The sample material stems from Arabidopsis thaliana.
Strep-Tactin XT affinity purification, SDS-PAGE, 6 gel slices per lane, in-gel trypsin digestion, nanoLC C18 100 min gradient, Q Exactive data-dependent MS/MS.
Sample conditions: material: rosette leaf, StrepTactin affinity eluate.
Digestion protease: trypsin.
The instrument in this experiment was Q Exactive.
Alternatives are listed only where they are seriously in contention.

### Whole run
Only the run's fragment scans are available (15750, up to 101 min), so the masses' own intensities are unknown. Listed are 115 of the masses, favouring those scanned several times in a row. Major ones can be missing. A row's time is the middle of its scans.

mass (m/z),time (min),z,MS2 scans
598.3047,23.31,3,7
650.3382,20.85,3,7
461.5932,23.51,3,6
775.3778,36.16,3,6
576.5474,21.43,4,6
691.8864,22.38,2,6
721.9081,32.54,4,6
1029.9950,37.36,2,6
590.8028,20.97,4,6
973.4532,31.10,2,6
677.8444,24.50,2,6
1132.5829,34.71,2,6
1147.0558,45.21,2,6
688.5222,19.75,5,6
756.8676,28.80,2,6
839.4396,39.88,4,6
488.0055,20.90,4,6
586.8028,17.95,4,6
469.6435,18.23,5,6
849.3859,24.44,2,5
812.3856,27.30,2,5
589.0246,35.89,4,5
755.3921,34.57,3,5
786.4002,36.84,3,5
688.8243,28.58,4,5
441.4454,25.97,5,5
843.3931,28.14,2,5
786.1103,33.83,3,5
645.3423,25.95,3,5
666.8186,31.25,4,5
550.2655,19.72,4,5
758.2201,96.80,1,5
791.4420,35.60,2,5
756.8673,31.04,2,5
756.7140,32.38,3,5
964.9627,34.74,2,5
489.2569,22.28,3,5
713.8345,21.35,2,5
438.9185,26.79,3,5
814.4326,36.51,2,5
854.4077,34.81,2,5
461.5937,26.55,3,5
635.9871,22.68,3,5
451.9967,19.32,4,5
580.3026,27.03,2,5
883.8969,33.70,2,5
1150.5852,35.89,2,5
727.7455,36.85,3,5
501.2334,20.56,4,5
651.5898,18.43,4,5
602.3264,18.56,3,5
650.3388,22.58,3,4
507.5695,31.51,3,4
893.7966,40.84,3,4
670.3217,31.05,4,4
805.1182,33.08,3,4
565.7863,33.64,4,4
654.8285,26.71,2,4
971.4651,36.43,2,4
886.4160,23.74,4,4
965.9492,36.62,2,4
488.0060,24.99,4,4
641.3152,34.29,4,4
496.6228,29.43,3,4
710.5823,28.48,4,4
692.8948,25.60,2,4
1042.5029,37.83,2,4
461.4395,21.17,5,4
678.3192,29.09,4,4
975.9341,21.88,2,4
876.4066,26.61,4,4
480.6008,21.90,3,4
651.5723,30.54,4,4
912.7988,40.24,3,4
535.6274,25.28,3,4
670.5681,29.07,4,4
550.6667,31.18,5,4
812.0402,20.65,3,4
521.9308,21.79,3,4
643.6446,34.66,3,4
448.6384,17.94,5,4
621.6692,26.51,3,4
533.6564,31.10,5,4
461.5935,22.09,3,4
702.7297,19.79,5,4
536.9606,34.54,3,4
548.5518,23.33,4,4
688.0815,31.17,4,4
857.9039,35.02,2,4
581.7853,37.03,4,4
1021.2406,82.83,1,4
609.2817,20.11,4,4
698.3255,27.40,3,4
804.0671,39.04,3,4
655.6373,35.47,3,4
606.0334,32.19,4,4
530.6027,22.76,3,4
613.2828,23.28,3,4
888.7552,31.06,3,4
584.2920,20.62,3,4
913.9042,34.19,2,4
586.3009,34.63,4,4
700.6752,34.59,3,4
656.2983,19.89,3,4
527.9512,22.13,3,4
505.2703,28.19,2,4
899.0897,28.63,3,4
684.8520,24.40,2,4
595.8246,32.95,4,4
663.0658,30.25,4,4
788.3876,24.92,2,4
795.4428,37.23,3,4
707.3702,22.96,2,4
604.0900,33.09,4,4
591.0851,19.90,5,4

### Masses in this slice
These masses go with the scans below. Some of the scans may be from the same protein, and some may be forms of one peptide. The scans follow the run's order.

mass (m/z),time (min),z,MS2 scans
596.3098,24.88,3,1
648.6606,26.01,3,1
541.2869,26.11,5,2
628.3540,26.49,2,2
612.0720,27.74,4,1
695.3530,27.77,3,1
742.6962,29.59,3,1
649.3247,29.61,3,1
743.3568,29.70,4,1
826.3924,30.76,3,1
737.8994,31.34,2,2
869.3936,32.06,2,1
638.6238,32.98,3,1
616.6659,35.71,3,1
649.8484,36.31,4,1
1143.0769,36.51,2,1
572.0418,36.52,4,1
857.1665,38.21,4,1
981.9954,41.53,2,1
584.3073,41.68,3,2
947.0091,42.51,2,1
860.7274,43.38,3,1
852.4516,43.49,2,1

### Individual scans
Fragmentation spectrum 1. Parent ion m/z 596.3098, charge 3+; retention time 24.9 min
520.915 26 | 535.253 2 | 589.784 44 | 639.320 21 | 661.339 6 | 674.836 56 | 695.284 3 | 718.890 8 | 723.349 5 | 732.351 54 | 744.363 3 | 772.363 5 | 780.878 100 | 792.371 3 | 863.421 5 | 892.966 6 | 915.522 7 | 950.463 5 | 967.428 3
Candidate peptides:
#1 LLPDAVGTTC(cam)GERLER | probable
Fragment annotation:
| m/z | ion |
|---|---|
| 589.784 | y10++ |
| 639.320 | y11++ |
| 674.836 | y12++ |
| 723.349 | y13-H2O++ |
| 732.351 | y13++ |
| 772.363 | y14-NH3++ |
| 780.878 | y14++ |

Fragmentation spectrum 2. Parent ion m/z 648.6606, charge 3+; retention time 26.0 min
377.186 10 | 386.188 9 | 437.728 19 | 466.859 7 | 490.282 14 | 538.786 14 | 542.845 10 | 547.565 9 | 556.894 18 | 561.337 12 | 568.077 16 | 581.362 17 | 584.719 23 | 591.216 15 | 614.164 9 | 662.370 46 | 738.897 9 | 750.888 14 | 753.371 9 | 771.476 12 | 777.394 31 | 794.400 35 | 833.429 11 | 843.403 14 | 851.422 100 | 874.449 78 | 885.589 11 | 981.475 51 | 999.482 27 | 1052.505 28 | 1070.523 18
Candidate peptides:
#1 ELNSGLRNDAPDTAIAMR | probable
Fragment annotation:
| m/z | ion |
|---|---|
| 437.728 | y8++ |
| 490.282 | y4 |
| 662.370 | y6 |
| 750.888 | y14++ |
| 777.394 | y7 |
| 794.400 | y15++ |
| 851.422 | y16++ |
| 874.449 | y8 |
| 981.475 | b9-H2O |
| 999.482 | b9 |
| 1052.505 | b10-H2O |
| 1070.523 | b10 |

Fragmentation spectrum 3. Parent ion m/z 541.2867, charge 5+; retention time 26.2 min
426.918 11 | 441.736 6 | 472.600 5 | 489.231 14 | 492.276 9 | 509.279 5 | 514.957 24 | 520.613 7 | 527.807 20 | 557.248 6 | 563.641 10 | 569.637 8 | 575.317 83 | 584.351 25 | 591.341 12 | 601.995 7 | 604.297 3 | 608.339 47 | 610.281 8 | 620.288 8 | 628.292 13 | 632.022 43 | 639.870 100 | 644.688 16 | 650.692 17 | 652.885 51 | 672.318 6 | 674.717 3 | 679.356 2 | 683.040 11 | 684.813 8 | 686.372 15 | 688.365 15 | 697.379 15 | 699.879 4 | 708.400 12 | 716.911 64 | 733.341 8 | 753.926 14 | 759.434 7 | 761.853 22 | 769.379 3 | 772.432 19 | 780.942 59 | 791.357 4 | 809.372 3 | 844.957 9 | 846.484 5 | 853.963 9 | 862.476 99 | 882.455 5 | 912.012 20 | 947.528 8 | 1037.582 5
Candidate peptides:
#1 EKSETAYAVYQQHLSNRPVNVLR | probable
Fragment annotation:
| m/z | ion |
|---|---|
| 527.807 | y9++ |
| 557.248 | b5-H2O |
| 575.317 | y14+++ |
| 584.351 | y10++ |
| 608.339 | y15+++ |
| 628.292 | b6-H2O |
| 632.022 | y16+++ |
| 652.885 | y11++ |
| 686.372 | y17+++ |
| 708.400 | y12-NH3++ |
| 716.911 | y12++ |
| 772.432 | y13-NH3++ |
| 780.942 | y13++ |
| 791.357 | b7-H2O |
| 809.372 | b7 |
| 853.963 | y14-NH3++ |
| 862.476 | y14++ |
| 912.012 | y15++ |
| 947.528 | y16++ |
| 1037.582 | y9-NH3 |

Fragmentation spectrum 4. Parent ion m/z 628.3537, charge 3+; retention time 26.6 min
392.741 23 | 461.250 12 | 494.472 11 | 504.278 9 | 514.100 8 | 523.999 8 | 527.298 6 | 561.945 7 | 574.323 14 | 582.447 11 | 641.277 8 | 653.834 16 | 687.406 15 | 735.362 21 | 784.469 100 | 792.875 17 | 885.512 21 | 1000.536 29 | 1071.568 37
Candidate peptides:
#1 RSSGAIEEIRPDARVVK | possible
Fragment annotation:
| m/z | ion |
|---|---|
| 392.741 | y7++ |
| 687.406 | y6 |
| 784.469 | y7 |

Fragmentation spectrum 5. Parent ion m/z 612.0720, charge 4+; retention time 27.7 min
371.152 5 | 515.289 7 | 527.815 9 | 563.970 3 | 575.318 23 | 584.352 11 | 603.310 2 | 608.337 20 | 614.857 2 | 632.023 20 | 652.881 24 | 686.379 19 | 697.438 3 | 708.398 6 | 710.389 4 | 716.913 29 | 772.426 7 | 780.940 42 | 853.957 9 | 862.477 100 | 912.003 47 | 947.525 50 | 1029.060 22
Compared with scan 3, the neutral mass is about 257.14 Da lighter. Recurring here: that scan's y13++, y14++, y14+++, y15++, y15+++, y16++, y16+++ and y17+++.
Candidate peptides:
#1 SETAYAVYQQHLSNRPVNVLR | confident
Fragment annotation:
| m/z | ion |
|---|---|
| 371.152 | b4-H2O |
| 527.815 | y9++ |
| 575.318 | y14+++ |
| 584.352 | y10++ |
| 608.337 | y15+++ |
| 632.023 | y16+++ |
| 652.881 | y11++ |
| 686.379 | y17+++ |
| 697.438 | y6 |
| 708.398 | y12-NH3++ |
| 716.913 | y12++ |
| 772.426 | y13-NH3++ |
| 780.940 | y13++ |
| 853.957 | y14-NH3++ |
| 862.477 | y14++ |
| 912.003 | y15++ |
| 947.525 | y16++ |
| 1029.060 | y17++ |

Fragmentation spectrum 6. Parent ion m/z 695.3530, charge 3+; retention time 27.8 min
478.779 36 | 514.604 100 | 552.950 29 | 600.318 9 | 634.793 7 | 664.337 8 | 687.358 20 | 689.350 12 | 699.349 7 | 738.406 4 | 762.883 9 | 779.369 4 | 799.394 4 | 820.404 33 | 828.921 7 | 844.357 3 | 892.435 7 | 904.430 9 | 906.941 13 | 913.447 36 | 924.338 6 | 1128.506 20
Candidate peptides:
#1 AAVWN(deam)GRENEIRPFGNPR | likely
Fragment annotation:
| m/z | ion |
|---|---|
| 478.779 | y8++ |
| 600.318 | y10++ |
| 687.358 | y6 |
| 689.350 | precursor-H2O+++ |
| 699.349 | b12++ |
| 762.883 | y13-NH3++ |
| 820.404 | y14-NH3++ |
| 828.921 | y14++ |
| 906.941 | b16++ |
| 913.447 | y15-NH3++ |
| 1128.506 | b10 |

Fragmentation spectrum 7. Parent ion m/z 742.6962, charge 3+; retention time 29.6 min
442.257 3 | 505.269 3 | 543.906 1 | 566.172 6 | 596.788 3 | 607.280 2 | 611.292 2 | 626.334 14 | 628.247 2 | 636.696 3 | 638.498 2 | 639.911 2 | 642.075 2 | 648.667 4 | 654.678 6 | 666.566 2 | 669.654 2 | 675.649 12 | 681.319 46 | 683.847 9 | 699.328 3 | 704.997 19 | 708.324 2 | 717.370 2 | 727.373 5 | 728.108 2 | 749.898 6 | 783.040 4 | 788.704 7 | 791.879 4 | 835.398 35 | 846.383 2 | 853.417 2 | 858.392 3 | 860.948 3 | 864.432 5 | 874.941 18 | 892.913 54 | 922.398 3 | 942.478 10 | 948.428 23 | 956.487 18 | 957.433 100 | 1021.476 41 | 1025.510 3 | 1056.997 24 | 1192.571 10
Candidate peptides:
#1 IAKEDSTDDIERELYIC(cam)R | confident
Fragment annotation:
| m/z | ion |
|---|---|
| 505.269 | y7++ |
| 611.292 | y4 |
| 626.334 | y9++ |
| 681.319 | y16+++ |
| 683.847 | y10++ |
| 704.997 | y17+++ |
| 727.373 | b7-H2O |
| 791.879 | y12++ |
| 835.398 | y13++ |
| 853.417 | y6 |
| 892.913 | y14++ |
| 948.428 | y15-H2O++ |
| 957.433 | y15++ |
| 1021.476 | y16++ |
| 1056.997 | y17++ |

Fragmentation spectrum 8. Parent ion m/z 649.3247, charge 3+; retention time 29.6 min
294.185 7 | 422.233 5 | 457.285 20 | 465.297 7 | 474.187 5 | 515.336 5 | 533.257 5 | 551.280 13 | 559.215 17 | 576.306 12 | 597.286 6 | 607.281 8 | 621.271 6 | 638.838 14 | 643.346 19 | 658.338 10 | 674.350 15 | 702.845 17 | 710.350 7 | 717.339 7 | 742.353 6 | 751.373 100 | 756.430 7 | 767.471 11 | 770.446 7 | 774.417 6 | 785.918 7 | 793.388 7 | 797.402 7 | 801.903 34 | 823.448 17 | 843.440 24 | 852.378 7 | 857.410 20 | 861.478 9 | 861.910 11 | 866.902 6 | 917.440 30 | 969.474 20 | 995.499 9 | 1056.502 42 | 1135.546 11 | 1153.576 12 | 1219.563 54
Candidate peptides:
#1 ITETPGKYSGDFVEQFK | confident
Fragment annotation:
| m/z | ion |
|---|---|
| 294.185 | y2 |
| 422.233 | y3 |
| 551.280 | y4 |
| 702.845 | y12++ |
| 742.353 | y13-H2O++ |
| 751.373 | y13++ |
| 793.388 | y14-NH3++ |
| 801.903 | y14++ |
| 857.410 | y15-H2O++ |
| 969.474 | y8 |
| 1056.502 | y9 |
| 1219.563 | y10 |

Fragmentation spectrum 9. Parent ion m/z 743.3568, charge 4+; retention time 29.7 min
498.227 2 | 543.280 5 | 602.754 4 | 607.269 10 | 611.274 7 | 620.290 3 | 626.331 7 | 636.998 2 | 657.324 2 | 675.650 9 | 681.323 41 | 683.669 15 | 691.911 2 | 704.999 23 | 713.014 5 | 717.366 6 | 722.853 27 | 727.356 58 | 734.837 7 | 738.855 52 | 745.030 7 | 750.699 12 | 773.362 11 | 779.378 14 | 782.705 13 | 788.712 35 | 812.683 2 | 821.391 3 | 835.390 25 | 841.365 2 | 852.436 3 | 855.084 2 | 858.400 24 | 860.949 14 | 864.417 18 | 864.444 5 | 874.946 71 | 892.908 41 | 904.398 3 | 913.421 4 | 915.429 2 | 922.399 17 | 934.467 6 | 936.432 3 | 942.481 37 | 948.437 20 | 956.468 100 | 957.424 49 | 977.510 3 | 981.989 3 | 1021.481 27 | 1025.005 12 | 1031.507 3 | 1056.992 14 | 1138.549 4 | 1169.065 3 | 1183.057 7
Candidate peptides:
#1 RLENFGFIQFRPGGEYHSNNPEM(ox)SK | possible
Fragment annotation:
| m/z | ion |
|---|---|
| 602.754 | y10-H2O++ |
| 607.269 | y5 |
| 683.669 | b17+++ |
| 717.366 | b6 |
| 727.356 | precursor-CH4SO++++ |
| 738.855 | precursor-H2O++++ |
| 750.699 | b19+++ |
| 788.712 | b20+++ |
| 864.444 | b7 |
| 874.946 | b15++ |
| 904.398 | y8-H2O |
| 922.399 | y8 |
| 956.468 | b16++ |
| 977.510 | b8 |
| 1025.005 | b17++ |

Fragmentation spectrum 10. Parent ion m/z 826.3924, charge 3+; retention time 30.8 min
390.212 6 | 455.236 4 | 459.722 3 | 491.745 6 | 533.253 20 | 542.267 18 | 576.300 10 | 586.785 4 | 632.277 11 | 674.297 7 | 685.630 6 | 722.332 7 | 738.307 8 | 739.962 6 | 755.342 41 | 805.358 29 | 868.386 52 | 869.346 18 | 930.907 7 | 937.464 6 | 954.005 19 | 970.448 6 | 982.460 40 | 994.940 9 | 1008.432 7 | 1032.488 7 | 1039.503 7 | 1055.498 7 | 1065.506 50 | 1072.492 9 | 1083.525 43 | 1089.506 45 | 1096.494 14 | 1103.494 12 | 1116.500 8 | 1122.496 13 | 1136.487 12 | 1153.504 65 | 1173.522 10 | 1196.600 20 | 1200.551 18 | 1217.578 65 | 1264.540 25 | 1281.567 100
Candidate peptides:
#1 FLGHNGEINTIQGNLNW(diox)M(ox)QSR | probable
Fragment annotation:
| m/z | ion |
|---|---|
| 390.212 | y3 |
| 455.236 | b4 |
| 491.745 | b9++ |
| 533.253 | b10-H2O++ |
| 542.267 | b10++ |
| 632.277 | y10-H2O++ |
| 738.307 | b7-NH3 |
| 755.342 | b7 |
| 805.358 | y13++ |
| 869.346 | y6 |
| 982.460 | b9 |
| 1032.488 | y8-CH4SO |
| 1065.506 | b10-H2O |
| 1083.525 | b10 |
| 1089.506 | y9-CH4SO |
| 1096.494 | y8 |
| 1136.487 | y9-NH3 |
| 1153.504 | y9 |
| 1196.600 | b11 |
| 1264.540 | y10-NH3 |
| 1281.567 | y10 |

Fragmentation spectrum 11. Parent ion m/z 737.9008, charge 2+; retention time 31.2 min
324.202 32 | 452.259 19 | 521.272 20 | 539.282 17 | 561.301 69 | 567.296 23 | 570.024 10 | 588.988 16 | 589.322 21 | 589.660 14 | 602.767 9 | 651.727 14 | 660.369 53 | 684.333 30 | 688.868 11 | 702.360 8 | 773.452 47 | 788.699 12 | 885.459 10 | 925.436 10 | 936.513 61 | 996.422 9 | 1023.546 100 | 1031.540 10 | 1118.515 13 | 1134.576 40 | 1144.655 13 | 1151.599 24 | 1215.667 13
Candidate peptides:
#1 (pyro)-QLVQSYLVGNDKK | confident
Fragment annotation:
| m/z | ion |
|---|---|
| 521.272 | b5-H2O |
| 539.282 | b5 |
| 561.301 | y5 |
| 567.296 | y10-H2O++ |
| 660.369 | y6 |
| 684.333 | b6-H2O |
| 773.452 | y7 |
| 936.513 | y8 |
| 1023.546 | y9 |
| 1134.576 | y10-NH3 |
| 1151.599 | y10 |

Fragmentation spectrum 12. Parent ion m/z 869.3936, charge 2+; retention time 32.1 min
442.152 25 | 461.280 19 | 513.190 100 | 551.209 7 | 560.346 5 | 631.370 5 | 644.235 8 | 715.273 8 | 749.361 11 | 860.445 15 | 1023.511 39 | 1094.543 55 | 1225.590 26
Candidate peptides:
#1 (pyro)-QSENAMAYDNAVSAVGK | confident
Fragment annotation:
| m/z | ion |
|---|---|
| 442.152 | b4 |
| 461.280 | y5 |
| 513.190 | b5 |
| 560.346 | y6 |
| 631.370 | y7 |
| 644.235 | b6 |
| 715.273 | b7 |
| 860.445 | y9 |
| 1023.511 | y10 |
| 1094.543 | y11 |
| 1225.590 | y12 |

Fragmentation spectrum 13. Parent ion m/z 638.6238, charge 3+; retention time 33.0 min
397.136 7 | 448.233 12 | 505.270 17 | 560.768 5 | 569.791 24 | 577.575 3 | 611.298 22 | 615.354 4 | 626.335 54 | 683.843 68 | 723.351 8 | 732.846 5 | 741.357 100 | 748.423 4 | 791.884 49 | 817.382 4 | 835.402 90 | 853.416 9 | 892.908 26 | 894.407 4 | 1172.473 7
Compared with scan 7, the neutral mass is about 312.22 Da lighter. Shared peaks include that scan's y4, y6, y7++, y9++, y10++, y12++, y13++ and y14++.
Candidate peptides:
#1 EDSTDDIERELYIC(cam)R | confident
Fragment annotation:
| m/z | ion |
|---|---|
| 448.233 | y3 |
| 505.270 | y7++ |
| 569.791 | y8++ |
| 611.298 | y4 |
| 626.335 | y9++ |
| 683.843 | y10++ |
| 732.846 | y11-NH3++ |
| 741.357 | y11++ |
| 791.884 | y12++ |
| 835.402 | y13++ |
| 853.416 | y6 |
| 892.908 | y14++ |
| 1172.473 | b10-H2O |

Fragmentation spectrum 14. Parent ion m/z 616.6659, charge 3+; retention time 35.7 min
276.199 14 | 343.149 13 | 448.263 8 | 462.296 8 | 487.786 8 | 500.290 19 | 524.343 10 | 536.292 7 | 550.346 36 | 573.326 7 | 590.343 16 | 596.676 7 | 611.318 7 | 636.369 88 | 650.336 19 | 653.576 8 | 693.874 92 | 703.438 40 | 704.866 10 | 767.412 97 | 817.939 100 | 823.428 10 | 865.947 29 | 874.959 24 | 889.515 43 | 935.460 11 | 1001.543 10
Candidate peptides:
#1 VNTFDGDFAQVLPLRR | probable
Fragment annotation:
| m/z | ion |
|---|---|
| 550.346 | y9++ |
| 636.369 | y11++ |
| 693.874 | y12++ |
| 767.412 | y13++ |
| 817.939 | y14++ |
| 865.947 | y15-H2O++ |
| 874.959 | y15++ |

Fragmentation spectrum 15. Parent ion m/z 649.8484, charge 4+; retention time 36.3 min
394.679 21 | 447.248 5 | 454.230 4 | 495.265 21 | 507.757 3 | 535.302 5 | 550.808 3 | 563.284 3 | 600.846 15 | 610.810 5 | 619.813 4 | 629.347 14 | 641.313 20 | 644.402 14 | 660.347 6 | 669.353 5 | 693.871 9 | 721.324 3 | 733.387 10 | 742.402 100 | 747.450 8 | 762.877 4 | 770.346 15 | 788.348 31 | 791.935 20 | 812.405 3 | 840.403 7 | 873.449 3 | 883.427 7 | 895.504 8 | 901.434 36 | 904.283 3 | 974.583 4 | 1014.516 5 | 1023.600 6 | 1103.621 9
Candidate peptides:
#1 TPEEALM(ox)ILVPEAYKNHPTLSVK | probable
Fragment annotation:
| m/z | ion |
|---|---|
| 495.265 | y13+++ |
| 629.347 | y11++ |
| 641.313 | b6 |
| 644.402 | y6 |
| 693.871 | y12++ |
| 733.387 | y13-H2O++ |
| 742.402 | y13++ |
| 770.346 | b7-H2O |
| 788.348 | b7 |
| 791.935 | y14++ |
| 883.427 | b8-H2O |
| 895.504 | y8 |
| 901.434 | b8 |
| 1014.516 | b9 |
| 1023.600 | y9 |

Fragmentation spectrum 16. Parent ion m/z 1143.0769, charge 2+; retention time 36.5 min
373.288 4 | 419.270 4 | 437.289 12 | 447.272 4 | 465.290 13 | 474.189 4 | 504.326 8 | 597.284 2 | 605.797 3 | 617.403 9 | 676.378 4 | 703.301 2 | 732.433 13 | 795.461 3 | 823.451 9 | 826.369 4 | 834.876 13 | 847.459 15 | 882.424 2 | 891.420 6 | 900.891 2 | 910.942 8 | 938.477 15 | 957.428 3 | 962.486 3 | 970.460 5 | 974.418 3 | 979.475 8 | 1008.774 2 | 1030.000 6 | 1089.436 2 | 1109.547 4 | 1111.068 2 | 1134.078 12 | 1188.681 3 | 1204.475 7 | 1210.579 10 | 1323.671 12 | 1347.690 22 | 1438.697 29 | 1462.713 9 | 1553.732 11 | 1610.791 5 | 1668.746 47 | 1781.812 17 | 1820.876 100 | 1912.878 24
Candidate peptides:
#1 VEESSMPVLHTLDIRDC(cam)RK | possible
Fragment annotation:
| m/z | ion |
|---|---|
| 605.797 | b11++ |
| 847.459 | y6 |
| 962.486 | y7 |
| 1109.547 | b10 |
| 1134.078 | precursor-H2O++ |
| 1210.579 | b11 |
| 1323.671 | b12 |
| 1438.697 | b13 |
Probable co-eluting peptide: IITHPNFNGNTLDNDIMLIK, charge 2, m/z 1142.09; its peaks: y4 504.326, b6 676.378, y6 732.433, b7 823.451

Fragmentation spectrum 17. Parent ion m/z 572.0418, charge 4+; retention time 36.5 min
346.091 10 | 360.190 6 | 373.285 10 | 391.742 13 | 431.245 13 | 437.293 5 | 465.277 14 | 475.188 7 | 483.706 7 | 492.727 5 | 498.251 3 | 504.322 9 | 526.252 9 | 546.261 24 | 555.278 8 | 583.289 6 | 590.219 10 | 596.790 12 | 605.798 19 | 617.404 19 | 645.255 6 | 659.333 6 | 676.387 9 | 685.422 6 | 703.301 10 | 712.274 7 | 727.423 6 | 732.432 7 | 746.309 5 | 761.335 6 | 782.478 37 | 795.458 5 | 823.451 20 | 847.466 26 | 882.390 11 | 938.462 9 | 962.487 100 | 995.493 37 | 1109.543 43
Candidate peptides:
#1 VEESSMPVLHTLDIRDC(cam)RK | possible
Fragment annotation:
| m/z | ion |
|---|---|
| 555.278 | b10++ |
| 596.790 | b11-H2O++ |
| 605.798 | b11++ |
| 847.466 | y6 |
| 962.487 | y7 |
| 1109.543 | b10 |

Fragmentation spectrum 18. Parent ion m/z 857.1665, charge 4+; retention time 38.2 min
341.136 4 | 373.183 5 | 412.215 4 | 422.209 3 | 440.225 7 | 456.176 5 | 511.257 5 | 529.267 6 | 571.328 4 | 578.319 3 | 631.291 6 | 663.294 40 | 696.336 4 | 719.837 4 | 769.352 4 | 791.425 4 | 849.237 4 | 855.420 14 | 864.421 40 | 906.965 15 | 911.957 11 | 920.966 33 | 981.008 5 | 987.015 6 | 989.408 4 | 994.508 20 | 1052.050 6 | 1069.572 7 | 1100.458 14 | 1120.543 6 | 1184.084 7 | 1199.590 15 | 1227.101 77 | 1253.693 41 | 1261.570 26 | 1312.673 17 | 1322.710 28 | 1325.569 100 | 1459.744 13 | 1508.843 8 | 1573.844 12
Candidate peptides:
#1 EQSLAPFDKLHTGVGM(ox)IFLPQDDTFM(ox)QEAK | possible
Fragment annotation:
| m/z | ion |
|---|---|
| 456.176 | int(PQDD) |
| 511.257 | b5-H2O |
| 529.267 | b5 |
| 631.291 | y11-CH4SO++ |
| 663.294 | y11++ |
| 719.837 | y12++ |
| 769.352 | y6 |
| 855.420 | b16-H2O++ |
| 864.421 | b16++ |
| 911.957 | b17-H2O++ |
| 920.966 | b17++ |
| 994.508 | b18++ |
| 1100.458 | y9 |
| 1261.570 | y11-CH4SO |
| 1325.569 | y11 |

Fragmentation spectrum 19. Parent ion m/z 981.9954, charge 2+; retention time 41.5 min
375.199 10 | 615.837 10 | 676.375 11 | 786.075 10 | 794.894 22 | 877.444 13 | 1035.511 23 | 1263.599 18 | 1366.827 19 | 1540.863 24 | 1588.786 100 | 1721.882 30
Candidate peptides:
#1 INFPEVDLTGNSPDGFLK | probable
Fragment annotation:
| m/z | ion |
|---|---|
| 375.199 | b3 |
| 676.375 | y6 |
| 794.894 | y15++ |
| 877.444 | y8 |
| 1035.511 | y10 |
| 1263.599 | y12 |
| 1588.786 | y15 |

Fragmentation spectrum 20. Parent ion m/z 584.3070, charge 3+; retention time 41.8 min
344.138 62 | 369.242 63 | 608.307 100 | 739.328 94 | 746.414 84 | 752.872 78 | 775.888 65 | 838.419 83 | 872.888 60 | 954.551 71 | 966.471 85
Candidate peptides:
#1 SIVDEIKQVMTASSSR | probable
Fragment annotation:
| m/z | ion |
|---|---|
| 608.307 | y6 |
| 739.328 | y7 |
| 775.888 | y14++ |
| 838.419 | y8 |
| 966.471 | y9 |

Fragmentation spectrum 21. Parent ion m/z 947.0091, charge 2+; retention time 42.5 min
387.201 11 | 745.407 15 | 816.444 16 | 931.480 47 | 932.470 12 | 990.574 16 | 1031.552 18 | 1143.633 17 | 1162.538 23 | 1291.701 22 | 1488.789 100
Candidate peptides:
#1 FGVTPTFLVN(deam)ADQLEIK | probable
Fragment annotation:
| m/z | ion |
|---|---|
| 387.201 | b4-H2O |
| 745.407 | y6 |
| 816.444 | y7 |
| 931.480 | y8 |
| 1143.633 | y10 |
| 1488.789 | y13 |

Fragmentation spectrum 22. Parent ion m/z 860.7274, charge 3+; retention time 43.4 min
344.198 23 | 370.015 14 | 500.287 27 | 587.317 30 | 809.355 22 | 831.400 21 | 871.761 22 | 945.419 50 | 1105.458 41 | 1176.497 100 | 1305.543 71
Candidate peptides:
#1 YYDTYLPFVLEAC(cam)NDESPEVR | probable
Fragment annotation:
| m/z | ion |
|---|---|
| 344.198 | int(PFV) |
| 500.287 | y4 |
| 587.317 | y5 |
| 831.400 | y7 |
| 945.419 | y8 |
| 1105.458 | y9 |
| 1176.497 | y10 |
| 1305.543 | y11 |

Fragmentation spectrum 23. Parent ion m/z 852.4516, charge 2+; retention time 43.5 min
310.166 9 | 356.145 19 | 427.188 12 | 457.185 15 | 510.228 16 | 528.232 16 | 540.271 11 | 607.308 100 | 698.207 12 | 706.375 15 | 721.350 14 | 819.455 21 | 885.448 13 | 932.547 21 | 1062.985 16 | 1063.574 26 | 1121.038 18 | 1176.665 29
Candidate peptides:
#1 TPEEALMILVPEAYK | confident
Fragment annotation:
| m/z | ion |
|---|---|
| 356.145 | int(PEE) |
| 457.185 | b4 |
| 510.228 | b5-H2O |
| 528.232 | b5 |
| 607.308 | y5 |
| 706.375 | y6 |
| 819.455 | y7 |
| 885.448 | b8 |
| 932.547 | y8 |
| 1063.574 | y9 |
| 1176.665 | y10 |

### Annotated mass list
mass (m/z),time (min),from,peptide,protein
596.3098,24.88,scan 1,LLPDAVGTTC(cam)GERLER,SUS1
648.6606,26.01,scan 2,ELNSGLRNDAPDTAIAMR,GWD3
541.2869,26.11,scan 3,EKSETAYAVYQQHLSNRPVNVLR,GLU1
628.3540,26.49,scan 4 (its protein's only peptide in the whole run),RSSGAIEEIRPDARVVK (uncertain),"DUF1204 domain-containing protein (A0A178W8I6), if the peptide is right (rests on one peptide)"
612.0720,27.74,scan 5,SETAYAVYQQHLSNRPVNVLR,GLU1
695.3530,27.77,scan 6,AAVWN(deam)GRENEIRPFGNPR (uncertain),"GLU1, if the peptide is right"
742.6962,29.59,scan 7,IAKEDSTDDIERELYIC(cam)R,GLU1
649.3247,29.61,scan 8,ITETPGKYSGDFVEQFK,GWD3
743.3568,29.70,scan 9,RLENFGFIQFRPGGEYHSNNPEM(ox)SK (uncertain),"GLU1, if the peptide is right"
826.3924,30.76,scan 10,FLGHNGEINTIQGNLNW(diox)M(ox)QSR,GLU1
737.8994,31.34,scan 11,(pyro)-QLVQSYLVGNDKK,TTN1
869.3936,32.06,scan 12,(pyro)-QSENAMAYDNAVSAVGK,Emb2734 (A0A178UQ41)
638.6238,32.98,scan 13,EDSTDDIERELYIC(cam)R,GLU1
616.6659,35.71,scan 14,VNTFDGDFAQVLPLRR,NUP133
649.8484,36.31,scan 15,TPEEALM(ox)ILVPEAYKNHPTLSVK,GLU1
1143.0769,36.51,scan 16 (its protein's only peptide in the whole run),VEESSMPVLHTLDIRDC(cam)RK (uncertain),"RDL6, if the peptide is right (rests on one peptide)"
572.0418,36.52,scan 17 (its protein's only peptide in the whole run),VEESSMPVLHTLDIRDC(cam)RK (uncertain),"RDL6, if the peptide is right (rests on one peptide)"
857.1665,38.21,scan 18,EQSLAPFDKLHTGVGM(ox)IFLPQDDTFM(ox)QEAK (uncertain),"GLU1, if the peptide is right"
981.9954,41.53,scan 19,INFPEVDLTGNSPDGFLK,At1g10490
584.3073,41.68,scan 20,SIVDEIKQVMTASSSR,Emb2734 (A0A178UQ41)
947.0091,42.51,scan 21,FGVTPTFLVN(deam)ADQLEIK,GLU1 (or a close relative)
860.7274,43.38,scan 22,YYDTYLPFVLEAC(cam)NDESPEVR,Emb2734 (A0A178UQ41)
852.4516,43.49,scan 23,TPEEALMILVPEAYK,GLU1

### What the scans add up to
- Scans 2 and 8: 2 peptides of Phosphoglucan, water dikinase, chloroplastic (GWD3, Q6ZY51). These scans cover residues 410-426 and 499-516 of its 1196 residues.
- Scans 3, 5, 7, 10, 13, 15, 21 and 23: 8 peptides of Ferredoxin-dependent glutamate synthase 1, chloroplastic/mitochondrial (GLU1, Q9ZNZ7). These scans cover residues 240-257, 333-353, 396-418, 922-944 and 1050-1066 of its 1622 residues. 1 of the peptides could also come from a close relative. Scans 6, 9 and 18 may belong here too.
- Scans 12, 20 and 22: 3 peptides of Emb2734 (AXX17_At5g19740, A0A178UQ41). These scans cover residues 811-826, 921-941 and 981-997 of its 1116 residues.